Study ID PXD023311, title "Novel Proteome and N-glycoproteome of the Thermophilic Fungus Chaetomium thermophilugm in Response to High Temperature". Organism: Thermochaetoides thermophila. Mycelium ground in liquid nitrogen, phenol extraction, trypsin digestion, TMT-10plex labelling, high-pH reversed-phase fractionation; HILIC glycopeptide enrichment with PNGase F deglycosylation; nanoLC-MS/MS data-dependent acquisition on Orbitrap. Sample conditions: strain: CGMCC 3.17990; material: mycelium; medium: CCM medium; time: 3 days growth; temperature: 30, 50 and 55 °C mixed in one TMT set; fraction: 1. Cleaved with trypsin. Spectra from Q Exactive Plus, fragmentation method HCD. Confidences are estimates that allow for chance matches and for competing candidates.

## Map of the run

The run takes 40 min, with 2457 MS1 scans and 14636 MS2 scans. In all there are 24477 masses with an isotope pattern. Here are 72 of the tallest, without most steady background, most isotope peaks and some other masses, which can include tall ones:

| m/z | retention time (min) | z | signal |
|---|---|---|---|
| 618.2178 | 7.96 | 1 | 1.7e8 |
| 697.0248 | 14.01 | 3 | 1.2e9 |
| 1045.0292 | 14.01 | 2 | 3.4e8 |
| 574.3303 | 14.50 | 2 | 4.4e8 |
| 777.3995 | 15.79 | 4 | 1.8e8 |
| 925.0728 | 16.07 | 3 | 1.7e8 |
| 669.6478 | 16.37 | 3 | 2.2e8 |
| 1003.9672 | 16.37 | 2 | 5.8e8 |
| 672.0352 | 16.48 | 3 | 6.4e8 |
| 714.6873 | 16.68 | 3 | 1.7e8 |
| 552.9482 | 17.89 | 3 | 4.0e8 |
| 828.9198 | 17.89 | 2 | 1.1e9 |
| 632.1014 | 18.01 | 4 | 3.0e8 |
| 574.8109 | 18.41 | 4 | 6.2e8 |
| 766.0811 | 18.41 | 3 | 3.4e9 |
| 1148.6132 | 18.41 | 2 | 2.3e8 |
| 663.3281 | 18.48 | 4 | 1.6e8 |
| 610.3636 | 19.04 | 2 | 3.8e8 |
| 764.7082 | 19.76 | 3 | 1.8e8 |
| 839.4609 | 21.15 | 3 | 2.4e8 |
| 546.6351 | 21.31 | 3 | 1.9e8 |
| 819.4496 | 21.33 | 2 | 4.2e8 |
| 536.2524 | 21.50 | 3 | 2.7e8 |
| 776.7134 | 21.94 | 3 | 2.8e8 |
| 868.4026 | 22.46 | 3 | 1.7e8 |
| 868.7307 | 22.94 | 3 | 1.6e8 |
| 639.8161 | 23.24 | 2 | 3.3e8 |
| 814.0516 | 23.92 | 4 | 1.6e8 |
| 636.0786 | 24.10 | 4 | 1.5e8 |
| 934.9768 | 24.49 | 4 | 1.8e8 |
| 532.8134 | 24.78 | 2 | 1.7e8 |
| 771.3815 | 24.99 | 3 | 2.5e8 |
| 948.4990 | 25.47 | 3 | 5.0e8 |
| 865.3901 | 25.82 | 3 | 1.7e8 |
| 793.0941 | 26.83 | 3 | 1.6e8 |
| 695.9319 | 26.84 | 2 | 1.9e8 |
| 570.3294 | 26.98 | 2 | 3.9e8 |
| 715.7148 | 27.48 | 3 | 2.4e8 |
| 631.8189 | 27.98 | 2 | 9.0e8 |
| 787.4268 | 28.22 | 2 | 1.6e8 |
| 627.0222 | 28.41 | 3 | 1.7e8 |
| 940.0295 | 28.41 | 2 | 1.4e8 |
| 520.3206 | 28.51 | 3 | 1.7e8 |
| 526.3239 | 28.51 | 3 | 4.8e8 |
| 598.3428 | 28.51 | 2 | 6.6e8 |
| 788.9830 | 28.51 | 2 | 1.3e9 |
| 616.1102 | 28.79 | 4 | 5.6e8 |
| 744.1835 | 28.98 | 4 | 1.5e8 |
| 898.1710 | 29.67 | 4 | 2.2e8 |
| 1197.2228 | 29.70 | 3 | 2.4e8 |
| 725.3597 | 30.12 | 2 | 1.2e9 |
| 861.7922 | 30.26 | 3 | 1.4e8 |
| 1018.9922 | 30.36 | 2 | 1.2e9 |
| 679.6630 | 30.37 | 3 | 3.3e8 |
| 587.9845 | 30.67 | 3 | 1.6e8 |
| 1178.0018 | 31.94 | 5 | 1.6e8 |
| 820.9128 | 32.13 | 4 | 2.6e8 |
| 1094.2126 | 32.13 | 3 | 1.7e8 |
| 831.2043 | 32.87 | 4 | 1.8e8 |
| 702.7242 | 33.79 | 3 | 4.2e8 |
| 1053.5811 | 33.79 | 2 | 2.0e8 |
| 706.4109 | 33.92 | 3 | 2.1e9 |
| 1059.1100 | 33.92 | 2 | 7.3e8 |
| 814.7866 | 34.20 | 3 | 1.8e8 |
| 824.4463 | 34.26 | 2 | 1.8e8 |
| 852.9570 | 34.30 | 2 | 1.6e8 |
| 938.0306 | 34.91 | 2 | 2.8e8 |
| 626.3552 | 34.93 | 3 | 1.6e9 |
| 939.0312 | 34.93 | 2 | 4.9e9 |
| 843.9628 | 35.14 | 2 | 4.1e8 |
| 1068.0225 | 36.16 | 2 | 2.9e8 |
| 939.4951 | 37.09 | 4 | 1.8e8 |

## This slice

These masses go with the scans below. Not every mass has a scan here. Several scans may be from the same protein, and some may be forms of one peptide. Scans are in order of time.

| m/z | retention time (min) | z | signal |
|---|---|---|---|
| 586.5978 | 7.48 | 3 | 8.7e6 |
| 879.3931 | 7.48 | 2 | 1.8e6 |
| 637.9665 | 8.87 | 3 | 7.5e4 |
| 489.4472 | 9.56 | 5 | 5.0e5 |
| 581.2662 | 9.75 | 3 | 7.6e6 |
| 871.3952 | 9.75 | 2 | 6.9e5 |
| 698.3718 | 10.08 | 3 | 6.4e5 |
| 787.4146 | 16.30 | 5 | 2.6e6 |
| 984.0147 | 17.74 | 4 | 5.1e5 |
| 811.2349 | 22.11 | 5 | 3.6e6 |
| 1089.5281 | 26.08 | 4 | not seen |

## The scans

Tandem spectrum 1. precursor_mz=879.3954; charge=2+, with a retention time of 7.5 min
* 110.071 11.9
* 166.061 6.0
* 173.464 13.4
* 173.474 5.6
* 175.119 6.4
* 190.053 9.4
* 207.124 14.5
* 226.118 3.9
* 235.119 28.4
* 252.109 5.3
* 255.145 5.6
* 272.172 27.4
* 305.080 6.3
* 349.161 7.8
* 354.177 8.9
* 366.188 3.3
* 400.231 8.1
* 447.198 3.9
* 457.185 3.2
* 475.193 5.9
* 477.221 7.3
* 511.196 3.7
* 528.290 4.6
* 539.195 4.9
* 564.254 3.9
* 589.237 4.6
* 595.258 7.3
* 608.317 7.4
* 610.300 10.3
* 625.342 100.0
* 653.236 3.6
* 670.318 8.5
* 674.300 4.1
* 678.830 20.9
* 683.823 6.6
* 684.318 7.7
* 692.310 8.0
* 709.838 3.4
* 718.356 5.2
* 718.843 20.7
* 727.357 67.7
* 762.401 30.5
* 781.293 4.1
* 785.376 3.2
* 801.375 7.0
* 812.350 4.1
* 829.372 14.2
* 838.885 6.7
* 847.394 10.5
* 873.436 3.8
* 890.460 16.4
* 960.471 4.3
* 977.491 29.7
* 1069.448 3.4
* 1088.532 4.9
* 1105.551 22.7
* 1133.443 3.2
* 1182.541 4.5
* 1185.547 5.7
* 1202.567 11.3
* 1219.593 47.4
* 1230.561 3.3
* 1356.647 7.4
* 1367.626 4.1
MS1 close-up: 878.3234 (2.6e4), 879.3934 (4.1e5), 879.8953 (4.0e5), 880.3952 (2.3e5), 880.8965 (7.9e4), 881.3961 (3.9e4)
Fragment annotation: 625.342 [y5]; 727.357 [y12^2]; 1219.593 [y10]; 762.401 [y6]; 977.491 [y8]; 235.119 [internal-PH]; 272.172 [y2]; 1105.551 [y9]; 678.830 [y11^2]; 718.843 [y12-NH3^2]; 890.460 [y7]; 207.124 [internal-PH-CO]; 110.071 [immonium H]; 1202.567 [y10-NH3]; 847.394 [precursor-CH4SO^2]; 610.300 [y10^2]; 190.053 [b1]; 354.177 [internal-PQQ]; 670.318 [y11-NH3^2]; 400.231 [y3]; 692.310 [internal-PHNQSQ]; 349.161 [internal-PHN]; 1356.647 [y11]; 608.317 [y5-NH3]; 477.221 [internal-PHNQ]; 175.119 [y1]; 305.080 [b2]; 475.193 [b4-CH4SO]; 255.145 [y2-NH3]; 252.109 [internal-HN]; 718.356 [y12-H2O^2]; 539.195 [b4]; 1088.532 [y9-NH3]; 589.237 [b5-CH4SO]; 528.290 [y4]; 960.471 [y8-NH3]; 781.293 [b6]; 564.254 [internal-PHNQS]; 226.118 [internal-PQ]; 873.436 [y7-NH3]; 511.196 [a4]; 653.236 [b5]; 1069.448 [b9-CH4SO]; 1133.443 [b9]
Shortlist: {"(+42.01)-M(+15.99)DPHNQSQHPQQPR": 0.99}
Source protein: Core Histone H2A/H2B/H3 domain-containing protein (CTHT_0022520, G0S4E4, Chaetomium thermophilum)

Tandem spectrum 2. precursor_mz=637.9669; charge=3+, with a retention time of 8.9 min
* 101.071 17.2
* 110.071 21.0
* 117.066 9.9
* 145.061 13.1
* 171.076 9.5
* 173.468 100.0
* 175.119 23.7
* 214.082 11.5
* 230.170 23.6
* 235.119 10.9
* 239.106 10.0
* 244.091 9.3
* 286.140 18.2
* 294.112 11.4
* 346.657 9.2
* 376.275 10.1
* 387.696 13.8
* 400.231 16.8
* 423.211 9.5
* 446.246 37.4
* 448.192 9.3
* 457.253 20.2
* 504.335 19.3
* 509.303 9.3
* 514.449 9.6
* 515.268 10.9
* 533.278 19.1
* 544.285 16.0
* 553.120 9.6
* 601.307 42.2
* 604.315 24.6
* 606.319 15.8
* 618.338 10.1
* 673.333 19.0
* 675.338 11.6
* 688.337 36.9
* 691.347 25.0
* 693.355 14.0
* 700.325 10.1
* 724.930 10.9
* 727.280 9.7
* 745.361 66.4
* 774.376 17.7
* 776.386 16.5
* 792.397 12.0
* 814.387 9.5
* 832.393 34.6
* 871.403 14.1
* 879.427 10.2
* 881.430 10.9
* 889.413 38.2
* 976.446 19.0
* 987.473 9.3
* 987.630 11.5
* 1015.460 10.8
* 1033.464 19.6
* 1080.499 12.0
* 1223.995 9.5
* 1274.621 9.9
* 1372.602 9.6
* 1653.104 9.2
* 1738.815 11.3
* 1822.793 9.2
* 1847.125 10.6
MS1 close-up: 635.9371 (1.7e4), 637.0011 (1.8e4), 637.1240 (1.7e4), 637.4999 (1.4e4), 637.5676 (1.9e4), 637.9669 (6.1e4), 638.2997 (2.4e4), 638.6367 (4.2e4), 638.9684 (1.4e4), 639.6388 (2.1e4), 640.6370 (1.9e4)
Fragment annotation: 745.361 [y9]; 601.307 [y7]; 889.413 [y11]; 446.246 [b2]; 688.337 [y8]; 832.393 [y10]; 691.347 [b5]; 604.315 [b4]; 175.119 [y1]; 230.170 [tag ion]; 457.253 [y5]; 1033.464 [y13]; 533.278 [b3]; 673.333 [b5-H2O]; 976.446 [y12]; 400.231 [y4]; 544.285 [y6]; 871.403 [y11-H2O]; 145.061 [internal-SG]; 1080.499 [b10]; 792.397 [b6]; 515.268 [b3-H2O]; 1015.460 [y13-H2O]; 879.427 [b7]; 117.066 [internal-SG-CO]; 814.387 [y10-H2O]
Shortlist: {"(+229.16)-TN(+0.98)SASTSGSGSGSGSGPGAR": 0.98}
Source protein: Methyltransferase domain-containing protein (CTHT_0068510, G0SH32, Chaetomium thermophilum)

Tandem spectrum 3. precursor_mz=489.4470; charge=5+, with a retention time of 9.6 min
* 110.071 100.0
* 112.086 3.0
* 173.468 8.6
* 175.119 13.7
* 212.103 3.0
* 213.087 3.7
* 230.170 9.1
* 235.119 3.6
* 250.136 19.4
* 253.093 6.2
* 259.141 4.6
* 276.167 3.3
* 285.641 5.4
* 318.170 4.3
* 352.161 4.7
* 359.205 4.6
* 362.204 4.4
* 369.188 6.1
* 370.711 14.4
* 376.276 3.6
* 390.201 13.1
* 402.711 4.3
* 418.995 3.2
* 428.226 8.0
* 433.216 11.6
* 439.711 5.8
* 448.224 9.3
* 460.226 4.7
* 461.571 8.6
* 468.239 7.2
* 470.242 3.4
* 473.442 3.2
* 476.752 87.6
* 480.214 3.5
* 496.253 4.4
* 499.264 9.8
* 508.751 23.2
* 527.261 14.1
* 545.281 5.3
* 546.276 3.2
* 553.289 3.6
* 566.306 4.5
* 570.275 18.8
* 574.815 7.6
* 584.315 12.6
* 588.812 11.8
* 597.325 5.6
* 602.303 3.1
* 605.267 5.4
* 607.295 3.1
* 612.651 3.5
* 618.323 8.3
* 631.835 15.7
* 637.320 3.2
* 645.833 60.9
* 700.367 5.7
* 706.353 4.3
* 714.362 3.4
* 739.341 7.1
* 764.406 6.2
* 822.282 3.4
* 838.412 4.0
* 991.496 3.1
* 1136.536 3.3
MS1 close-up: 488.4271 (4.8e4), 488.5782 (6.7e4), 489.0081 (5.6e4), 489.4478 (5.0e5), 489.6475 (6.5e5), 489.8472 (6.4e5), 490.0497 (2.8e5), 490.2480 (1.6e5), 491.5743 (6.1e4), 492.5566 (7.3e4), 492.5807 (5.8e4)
Fragment annotation: 110.071 [immonium H]; 476.752 [y8-CH4SO^2]; 645.833 [b9^2]; 508.751 [y8^2]; 370.711 [y6-CH4SO^2]; 527.261 [b2]; 175.119 [y1]; 390.201 [b1]; 584.315 [y5-CH4SO]; 588.812 [b8^2]; 499.264 [a2]; 448.224 [b5^2]; 230.170 [tag ion]; 428.226 [y7-CH4SO^2]; 739.341 [b4]; 369.188 [internal-PDR]; 439.711 [b5-NH3^2]; 460.226 [y7^2]; 359.205 [y3-CH4SO]; 259.141 [y2-NH3]; 496.253 [b6-NH3^2]; 362.204 [a1]; 402.711 [y6^2]; 213.087 [internal-PD]; 553.289 [b7^2]; 235.119 [internal-HP]; 714.362 [b10^2]; 276.167 [y2]; 1136.536 [y9-NH3]; 637.320 [b9-NH3^2]; 991.496 [b6-NH3]; 212.103 [y3^2]; 112.086 [immonium R-NH3]
Shortlist: {"(+229.16)-C(+57.02)HPDRLPANHPDRPQM(+15.99)TR": 0.99}
Source protein: J domain-containing protein (CTHT_0059270, G0SD81, Chaetomium thermophilum)

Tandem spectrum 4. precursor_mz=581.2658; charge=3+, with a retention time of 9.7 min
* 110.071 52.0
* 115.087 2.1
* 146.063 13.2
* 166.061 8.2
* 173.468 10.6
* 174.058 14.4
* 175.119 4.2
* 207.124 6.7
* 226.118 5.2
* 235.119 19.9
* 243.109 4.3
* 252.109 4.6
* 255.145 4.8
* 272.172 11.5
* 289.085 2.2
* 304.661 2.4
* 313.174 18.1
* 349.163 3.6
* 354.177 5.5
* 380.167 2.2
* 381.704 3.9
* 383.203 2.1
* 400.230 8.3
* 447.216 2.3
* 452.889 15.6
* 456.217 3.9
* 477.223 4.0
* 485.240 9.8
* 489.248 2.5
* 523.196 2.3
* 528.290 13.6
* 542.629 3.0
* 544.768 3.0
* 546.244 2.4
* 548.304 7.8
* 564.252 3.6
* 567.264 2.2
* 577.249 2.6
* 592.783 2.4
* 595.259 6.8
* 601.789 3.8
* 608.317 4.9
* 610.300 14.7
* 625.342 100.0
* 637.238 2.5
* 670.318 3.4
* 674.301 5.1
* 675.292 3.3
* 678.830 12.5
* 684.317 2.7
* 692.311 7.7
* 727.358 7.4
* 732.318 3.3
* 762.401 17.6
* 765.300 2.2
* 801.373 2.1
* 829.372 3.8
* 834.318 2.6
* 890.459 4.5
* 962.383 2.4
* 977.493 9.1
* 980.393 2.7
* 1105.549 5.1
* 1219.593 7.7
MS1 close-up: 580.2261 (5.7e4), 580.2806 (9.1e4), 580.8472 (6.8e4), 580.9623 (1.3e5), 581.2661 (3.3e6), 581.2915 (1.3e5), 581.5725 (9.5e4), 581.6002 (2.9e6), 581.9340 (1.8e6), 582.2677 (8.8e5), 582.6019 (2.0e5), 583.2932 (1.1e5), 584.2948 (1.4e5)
Relative to scan 1, the neutral mass is about 16.00 Da lighter. Recurring here: scan 1's y6, y7, y8, y9, y10, y10^2, y11^2 and y12^2. Shifted by that mass: that scan's b1 to 174.058, b2 to 289.085, b4 to 523.196, b5 to 637.238, b6 to 765.300.
Fragment annotation: 625.342 [y5]; 110.071 [immonium H]; 235.119 [internal-PH]; 313.174 [y5^2]; 762.401 [y6]; 452.889 [y11^3]; 610.300 [y10^2]; 174.058 [b1]; 528.290 [y4]; 146.063 [a1]; 678.830 [y11^2]; 272.172 [y2]; 485.240 [y12^3]; 977.493 [y8]; 400.230 [y3]; 692.311 [internal-PHNQSQ]; 1219.593 [y10]; 727.358 [y12^2]; 207.124 [internal-PH-CO]; 354.177 [internal-PQQ]; 226.118 [internal-PQ]; 1105.549 [y9]; 608.317 [y5-NH3]; 255.145 [y2-NH3]; 252.109 [internal-HN]; 890.459 [y7]; 243.109 [internal-NQ]; 175.119 [y1]; 477.223 [internal-PHNQ]; 381.704 [y6^2]; 601.789 [y10-NH3^2]; 564.252 [internal-PHNQS]; 349.163 [internal-PHN]; 670.318 [y11-NH3^2]; 544.768 [y9-NH3^2]; 980.393 [b8]; 834.318 [b7-H2O]; 489.248 [y8^2]; 637.238 [b5]; 962.383 [b8-H2O]; 304.661 [y5-NH3^2]; 523.196 [b4]; 380.167 [internal-HNQ]; 765.300 [b6]; 289.085 [b2]; 383.203 [y3-NH3]
Shortlist: {"(+42.01)-MDPHNQSQHPQQPR": 0.99}
Source protein: Core Histone H2A/H2B/H3 domain-containing protein (CTHT_0022520, G0S4E4, Chaetomium thermophilum)

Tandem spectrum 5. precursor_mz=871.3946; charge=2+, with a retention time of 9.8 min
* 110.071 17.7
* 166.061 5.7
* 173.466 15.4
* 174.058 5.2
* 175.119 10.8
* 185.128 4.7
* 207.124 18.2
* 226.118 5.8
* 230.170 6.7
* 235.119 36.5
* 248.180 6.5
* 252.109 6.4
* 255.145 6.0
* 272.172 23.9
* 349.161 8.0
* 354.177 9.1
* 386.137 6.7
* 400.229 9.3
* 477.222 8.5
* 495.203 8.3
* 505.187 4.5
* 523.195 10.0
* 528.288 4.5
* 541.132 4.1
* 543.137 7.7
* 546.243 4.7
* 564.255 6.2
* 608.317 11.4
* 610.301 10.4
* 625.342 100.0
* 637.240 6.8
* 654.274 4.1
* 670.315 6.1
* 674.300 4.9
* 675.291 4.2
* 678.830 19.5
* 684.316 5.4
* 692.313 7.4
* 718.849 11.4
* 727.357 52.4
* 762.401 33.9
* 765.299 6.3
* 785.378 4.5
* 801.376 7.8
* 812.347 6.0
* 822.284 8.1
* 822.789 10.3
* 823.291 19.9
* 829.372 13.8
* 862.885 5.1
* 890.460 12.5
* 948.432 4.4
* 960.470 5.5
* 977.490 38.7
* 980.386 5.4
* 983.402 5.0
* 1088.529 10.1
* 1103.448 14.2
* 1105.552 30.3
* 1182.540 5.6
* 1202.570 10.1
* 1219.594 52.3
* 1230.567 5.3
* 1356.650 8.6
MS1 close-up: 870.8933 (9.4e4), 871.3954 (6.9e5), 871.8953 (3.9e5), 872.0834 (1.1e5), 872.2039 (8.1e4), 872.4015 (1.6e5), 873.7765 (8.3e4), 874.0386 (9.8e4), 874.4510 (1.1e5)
Same neutral mass as scan 4, at another charge and at about the same time. The peaks in common include that scan's y6, y7, y8, y9, y10, y10^2, y11^2 and y12^2.
Fragment annotation: 625.342 [y5]; 727.357 [y12^2]; 1219.594 [y10]; 977.490 [y8]; 235.119 [internal-PH]; 762.401 [y6]; 1105.552 [y9]; 272.172 [y2]; 678.830 [y11^2]; 207.124 [internal-PH-CO]; 110.071 [immonium H]; 890.460 [y7]; 718.849 [y12-NH3^2]; 608.317 [y5-NH3]; 175.119 [y1]; 610.301 [y10^2]; 1202.570 [y10-NH3]; 1088.529 [y9-NH3]; 523.195 [b4]; 400.229 [y3]; 354.177 [internal-PQQ]; 1356.650 [y11]; 477.222 [internal-PHNQ]; 495.203 [a4]; 349.161 [internal-PHN]; 692.313 [internal-PHNQSQ]; 637.240 [b5]; 386.137 [b3]; 252.109 [internal-HN]; 765.299 [b6]; 564.255 [internal-PHNQS]; 670.315 [y11-NH3^2]; 255.145 [y2-NH3]; 226.118 [internal-PQ]; 960.470 [y8-NH3]; 980.386 [b8]; 174.058 [b1]; 862.885 [precursor-NH3^2]; 528.288 [y4]; 505.187 [b4-H2O]
Shortlist: {"(+42.01)-MDPHNQSQHPQQPR": 0.99}
Source protein: Core Histone H2A/H2B/H3 domain-containing protein (CTHT_0022520, G0S4E4, Chaetomium thermophilum)

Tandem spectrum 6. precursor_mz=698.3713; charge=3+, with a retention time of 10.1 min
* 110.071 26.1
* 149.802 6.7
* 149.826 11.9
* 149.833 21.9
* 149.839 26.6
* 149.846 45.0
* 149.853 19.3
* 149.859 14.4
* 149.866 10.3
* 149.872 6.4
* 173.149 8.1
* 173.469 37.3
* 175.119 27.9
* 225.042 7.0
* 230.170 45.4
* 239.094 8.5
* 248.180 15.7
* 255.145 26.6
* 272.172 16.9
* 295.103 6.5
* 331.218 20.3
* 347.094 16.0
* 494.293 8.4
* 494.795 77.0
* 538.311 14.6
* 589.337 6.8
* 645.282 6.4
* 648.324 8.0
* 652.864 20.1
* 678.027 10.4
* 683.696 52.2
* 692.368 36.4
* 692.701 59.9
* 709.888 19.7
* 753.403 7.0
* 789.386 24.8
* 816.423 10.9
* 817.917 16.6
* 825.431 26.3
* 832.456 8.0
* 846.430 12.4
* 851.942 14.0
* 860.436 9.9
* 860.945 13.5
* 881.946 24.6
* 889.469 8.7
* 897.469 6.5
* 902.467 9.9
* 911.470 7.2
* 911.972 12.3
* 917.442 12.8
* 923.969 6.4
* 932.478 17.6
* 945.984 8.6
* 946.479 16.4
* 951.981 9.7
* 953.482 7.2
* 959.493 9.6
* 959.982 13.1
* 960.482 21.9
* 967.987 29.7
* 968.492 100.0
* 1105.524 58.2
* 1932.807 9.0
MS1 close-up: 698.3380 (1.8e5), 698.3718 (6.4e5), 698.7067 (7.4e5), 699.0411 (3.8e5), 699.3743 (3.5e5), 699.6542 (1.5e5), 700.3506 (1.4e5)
Fragment annotation: 494.795 [b6^2]; 692.701 [precursor-NH3^3]; 1105.524 [y11]; 230.170 [tag ion]; 692.368 [precursor-H2O^3]; 175.119 [y1]; 255.145 [y2-NH3]; 825.431 [b13^2]; 789.386 [y8]; 881.946 [y16^2]; 331.218 [b1]; 652.864 [b9^2]; 709.888 [b10^2]; 272.172 [y2]; 817.917 [y14^2]; 538.311 [b7^2]; 851.942 [b14-H2O^2]; 860.945 [b14^2]; 917.442 [y9]; 846.430 [y15^2]; 911.972 [b15^2 13C]; 816.423 [b13-H2O^2]; 902.467 [b15-H2O^2]; 911.470 [b15^2]; 753.403 [b11^2]
Shortlist: {"(+229.16)-TAGK(+229.16)GDSTQNSGSATPR": 0.99}
Source protein: Putative resistance protein (CTHT_0025910, G0S691, Chaetomium thermophilum)

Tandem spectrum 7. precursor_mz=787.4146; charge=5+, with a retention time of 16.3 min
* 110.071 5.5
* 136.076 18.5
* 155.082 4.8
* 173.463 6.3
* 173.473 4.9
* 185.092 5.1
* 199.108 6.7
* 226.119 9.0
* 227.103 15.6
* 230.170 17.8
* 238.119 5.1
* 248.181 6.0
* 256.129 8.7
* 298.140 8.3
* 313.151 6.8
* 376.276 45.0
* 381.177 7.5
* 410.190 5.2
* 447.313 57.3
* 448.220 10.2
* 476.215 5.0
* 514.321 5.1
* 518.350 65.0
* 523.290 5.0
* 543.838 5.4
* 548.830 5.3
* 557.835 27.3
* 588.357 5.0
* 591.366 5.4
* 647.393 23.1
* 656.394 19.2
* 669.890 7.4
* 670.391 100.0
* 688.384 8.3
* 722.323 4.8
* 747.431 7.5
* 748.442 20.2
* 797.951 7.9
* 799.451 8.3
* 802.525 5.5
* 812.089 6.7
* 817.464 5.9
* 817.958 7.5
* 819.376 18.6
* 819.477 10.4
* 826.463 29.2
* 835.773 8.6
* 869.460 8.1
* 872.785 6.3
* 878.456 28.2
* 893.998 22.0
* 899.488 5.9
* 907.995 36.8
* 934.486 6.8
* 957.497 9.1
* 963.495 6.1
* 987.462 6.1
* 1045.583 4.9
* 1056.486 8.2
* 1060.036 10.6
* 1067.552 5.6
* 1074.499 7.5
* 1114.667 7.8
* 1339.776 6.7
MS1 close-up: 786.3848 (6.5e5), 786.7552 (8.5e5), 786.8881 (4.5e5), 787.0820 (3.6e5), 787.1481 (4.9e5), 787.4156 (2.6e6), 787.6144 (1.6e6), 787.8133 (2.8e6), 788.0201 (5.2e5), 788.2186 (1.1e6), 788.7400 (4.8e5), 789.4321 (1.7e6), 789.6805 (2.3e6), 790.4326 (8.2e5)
Fragment annotation: 670.391 [b10^2]; 518.350 [y3]; 447.313 [y2]; 376.276 [y1]; 907.995 [b15^2]; 826.463 [b14^2]; 878.456 [b24^3]; 557.835 [b8^2]; 647.393 [y4]; 748.442 [y5]; 136.076 [immonium Y]; 230.170 [tag ion]; 227.103 [internal-PE]; 1060.036 [y20^2]; 819.477 [y6]; 226.119 [internal-PQ]; 256.129 [internal-PGT]; 835.773 [b23^3]; 298.140 [internal-PEA]; 797.951 [b13^2]; 1114.667 [b8]; 817.958 [b14-NH3^2]; 747.431 [b12^2]; 313.151 [internal-SPQ]; 812.089 [b22^3]; 199.108 [internal-PE-CO]; 1339.776 [b10]; 963.495 [b27^3]; 899.488 [b15-NH3^2]; 817.464 [b14-H2O^2]; 802.525 [b4]; 110.071 [immonium H]; 548.830 [b8-H2O^2]; 185.092 [internal-SP]; 514.321 [b7^2]; 238.119 [internal-PGT-H2O]; 476.215 [internal-PGTGY]; 523.290 [y8^2]; 1045.583 [y8]; 155.082 [internal-PG]
Shortlist: {"(+229.16)-ASGK(+229.16)PAGSPQPGTGYPPGSSHGAQPASPEATEAAK(+229.16)": 0.99}
Source protein: Protein kinase C-like (CTHT_0037100, G0S7P8, Chaetomium thermophilum)

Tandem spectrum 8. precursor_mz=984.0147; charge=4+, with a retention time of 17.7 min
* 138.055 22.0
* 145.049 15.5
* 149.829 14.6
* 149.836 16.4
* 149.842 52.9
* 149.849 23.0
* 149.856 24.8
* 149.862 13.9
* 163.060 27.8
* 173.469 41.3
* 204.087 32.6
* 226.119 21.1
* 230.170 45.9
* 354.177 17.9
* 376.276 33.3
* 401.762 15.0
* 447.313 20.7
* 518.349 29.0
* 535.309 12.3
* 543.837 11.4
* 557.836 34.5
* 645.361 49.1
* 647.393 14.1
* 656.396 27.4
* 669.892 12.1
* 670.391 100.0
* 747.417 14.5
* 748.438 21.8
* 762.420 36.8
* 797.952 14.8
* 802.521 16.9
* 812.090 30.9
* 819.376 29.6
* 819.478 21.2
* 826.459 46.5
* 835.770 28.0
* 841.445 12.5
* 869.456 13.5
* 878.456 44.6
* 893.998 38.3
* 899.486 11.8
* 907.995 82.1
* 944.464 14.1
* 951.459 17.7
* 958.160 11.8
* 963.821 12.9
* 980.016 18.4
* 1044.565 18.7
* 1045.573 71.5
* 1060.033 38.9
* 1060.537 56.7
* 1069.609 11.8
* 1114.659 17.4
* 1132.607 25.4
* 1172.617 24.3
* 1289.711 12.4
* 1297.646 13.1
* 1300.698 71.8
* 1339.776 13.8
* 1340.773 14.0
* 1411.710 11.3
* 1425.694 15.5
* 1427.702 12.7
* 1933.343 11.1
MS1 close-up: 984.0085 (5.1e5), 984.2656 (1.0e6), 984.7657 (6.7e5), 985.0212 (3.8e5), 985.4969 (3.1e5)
The same neutral mass as scan 7, at another charge. Recurring here: scan 7's y1, y2, y3, y4, y5, y6, y8 and y20^2.
Fragment annotation: 670.391 [b10^2]; 907.995 [b15^2]; 1300.698 [y11]; 1045.573 [y8]; 1060.537 [y20^2 13C]; 826.459 [b14^2]; 230.170 [tag ion]; 878.456 [b24^3]; 1060.033 [y20^2]; 557.836 [b8^2]; 376.276 [y1]; 812.090 [b22^3]; 518.349 [y3]; 835.770 [b23^3]; 1132.607 [y9]; 748.438 [y5]; 819.478 [y6]; 226.119 [internal-PQ]; 447.313 [y2]; 354.177 [internal-GAQP]; 1114.659 [b8]; 802.521 [b4]; 401.762 [b4^2]; 797.952 [b13^2]; 647.393 [y4]; 1340.773 [b10 13C]; 1339.776 [b10]; 1297.646 [y25^2]; 899.486 [b15-NH3^2]
Shortlist: {"(+229.16)-ASGK(+229.16)PAGSPQPGTGYPPGSSHGAQPASPEATEAAK(+229.16)": 0.99}
Source protein: Protein kinase C-like (CTHT_0037100, G0S7P8, Chaetomium thermophilum)

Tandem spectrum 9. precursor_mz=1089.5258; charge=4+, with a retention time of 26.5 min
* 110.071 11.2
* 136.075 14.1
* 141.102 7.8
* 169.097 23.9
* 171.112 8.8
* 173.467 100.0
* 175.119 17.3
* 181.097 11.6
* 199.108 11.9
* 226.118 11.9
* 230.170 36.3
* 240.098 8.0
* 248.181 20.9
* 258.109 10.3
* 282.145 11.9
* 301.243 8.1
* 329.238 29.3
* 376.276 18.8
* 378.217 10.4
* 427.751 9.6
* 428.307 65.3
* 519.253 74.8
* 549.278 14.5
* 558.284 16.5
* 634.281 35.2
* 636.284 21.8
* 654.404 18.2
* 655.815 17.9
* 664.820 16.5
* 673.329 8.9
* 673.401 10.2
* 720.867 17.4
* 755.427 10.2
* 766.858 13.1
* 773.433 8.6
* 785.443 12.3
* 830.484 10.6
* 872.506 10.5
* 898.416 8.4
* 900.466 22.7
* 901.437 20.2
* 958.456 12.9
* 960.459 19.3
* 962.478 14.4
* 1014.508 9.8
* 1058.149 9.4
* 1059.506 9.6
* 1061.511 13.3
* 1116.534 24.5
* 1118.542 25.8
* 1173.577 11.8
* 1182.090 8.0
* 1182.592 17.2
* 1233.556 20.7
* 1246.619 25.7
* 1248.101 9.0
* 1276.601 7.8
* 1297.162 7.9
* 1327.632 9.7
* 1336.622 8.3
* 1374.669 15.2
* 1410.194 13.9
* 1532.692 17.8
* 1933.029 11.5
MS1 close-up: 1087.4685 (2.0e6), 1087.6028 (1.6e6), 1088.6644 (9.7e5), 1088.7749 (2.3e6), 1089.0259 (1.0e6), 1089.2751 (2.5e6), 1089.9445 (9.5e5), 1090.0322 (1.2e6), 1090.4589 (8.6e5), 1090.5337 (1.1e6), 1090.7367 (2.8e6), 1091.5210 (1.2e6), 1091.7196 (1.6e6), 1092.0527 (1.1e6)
Fragment annotation: no assignments
Shortlist: unknown

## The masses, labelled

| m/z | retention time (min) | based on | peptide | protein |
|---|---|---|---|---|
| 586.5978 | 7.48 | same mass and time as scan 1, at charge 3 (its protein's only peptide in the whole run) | (+42.01)-M(+15.99)DPHNQSQHPQQPR | Core Histone H2A/H2B/H3 domain-containing protein (G0S4E4) (rests on one peptide) |
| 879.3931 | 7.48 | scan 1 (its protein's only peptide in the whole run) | (+42.01)-M(+15.99)DPHNQSQHPQQPR | Core Histone H2A/H2B/H3 domain-containing protein (G0S4E4) (rests on one peptide) |
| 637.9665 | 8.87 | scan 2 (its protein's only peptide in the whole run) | (+229.16)-TN(+0.98)SASTSGSGSGSGSGPGAR | Methyltransferase domain-containing protein (G0SH32) (rests on one peptide) |
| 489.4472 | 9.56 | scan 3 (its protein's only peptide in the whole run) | (+229.16)-C(+57.02)HPDRLPANHPDRPQM(+15.99)TR | J domain-containing protein (G0SD81) (rests on one peptide) |
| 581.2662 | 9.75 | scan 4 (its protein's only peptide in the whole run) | (+42.01)-MDPHNQSQHPQQPR | Core Histone H2A/H2B/H3 domain-containing protein (G0S4E4) (rests on one peptide) |
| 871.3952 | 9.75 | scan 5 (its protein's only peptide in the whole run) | (+42.01)-MDPHNQSQHPQQPR | Core Histone H2A/H2B/H3 domain-containing protein (G0S4E4) (rests on one peptide) |
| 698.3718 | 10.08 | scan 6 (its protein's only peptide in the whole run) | (+229.16)-TAGK(+229.16)GDSTQNSGSATPR | Putative resistance protein (G0S691) (rests on one peptide) |
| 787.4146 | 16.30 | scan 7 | (+229.16)-ASGK(+229.16)PAGSPQPGTGYPPGSSHGAQPASPEATEAAK(+229.16) | Protein kinase C-like (G0S7P8) |
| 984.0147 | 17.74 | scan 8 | (+229.16)-ASGK(+229.16)PAGSPQPGTGYPPGSSHGAQPASPEATEAAK(+229.16) | Protein kinase C-like (G0S7P8) |
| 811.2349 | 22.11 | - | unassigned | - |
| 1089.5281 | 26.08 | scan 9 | unassigned | - |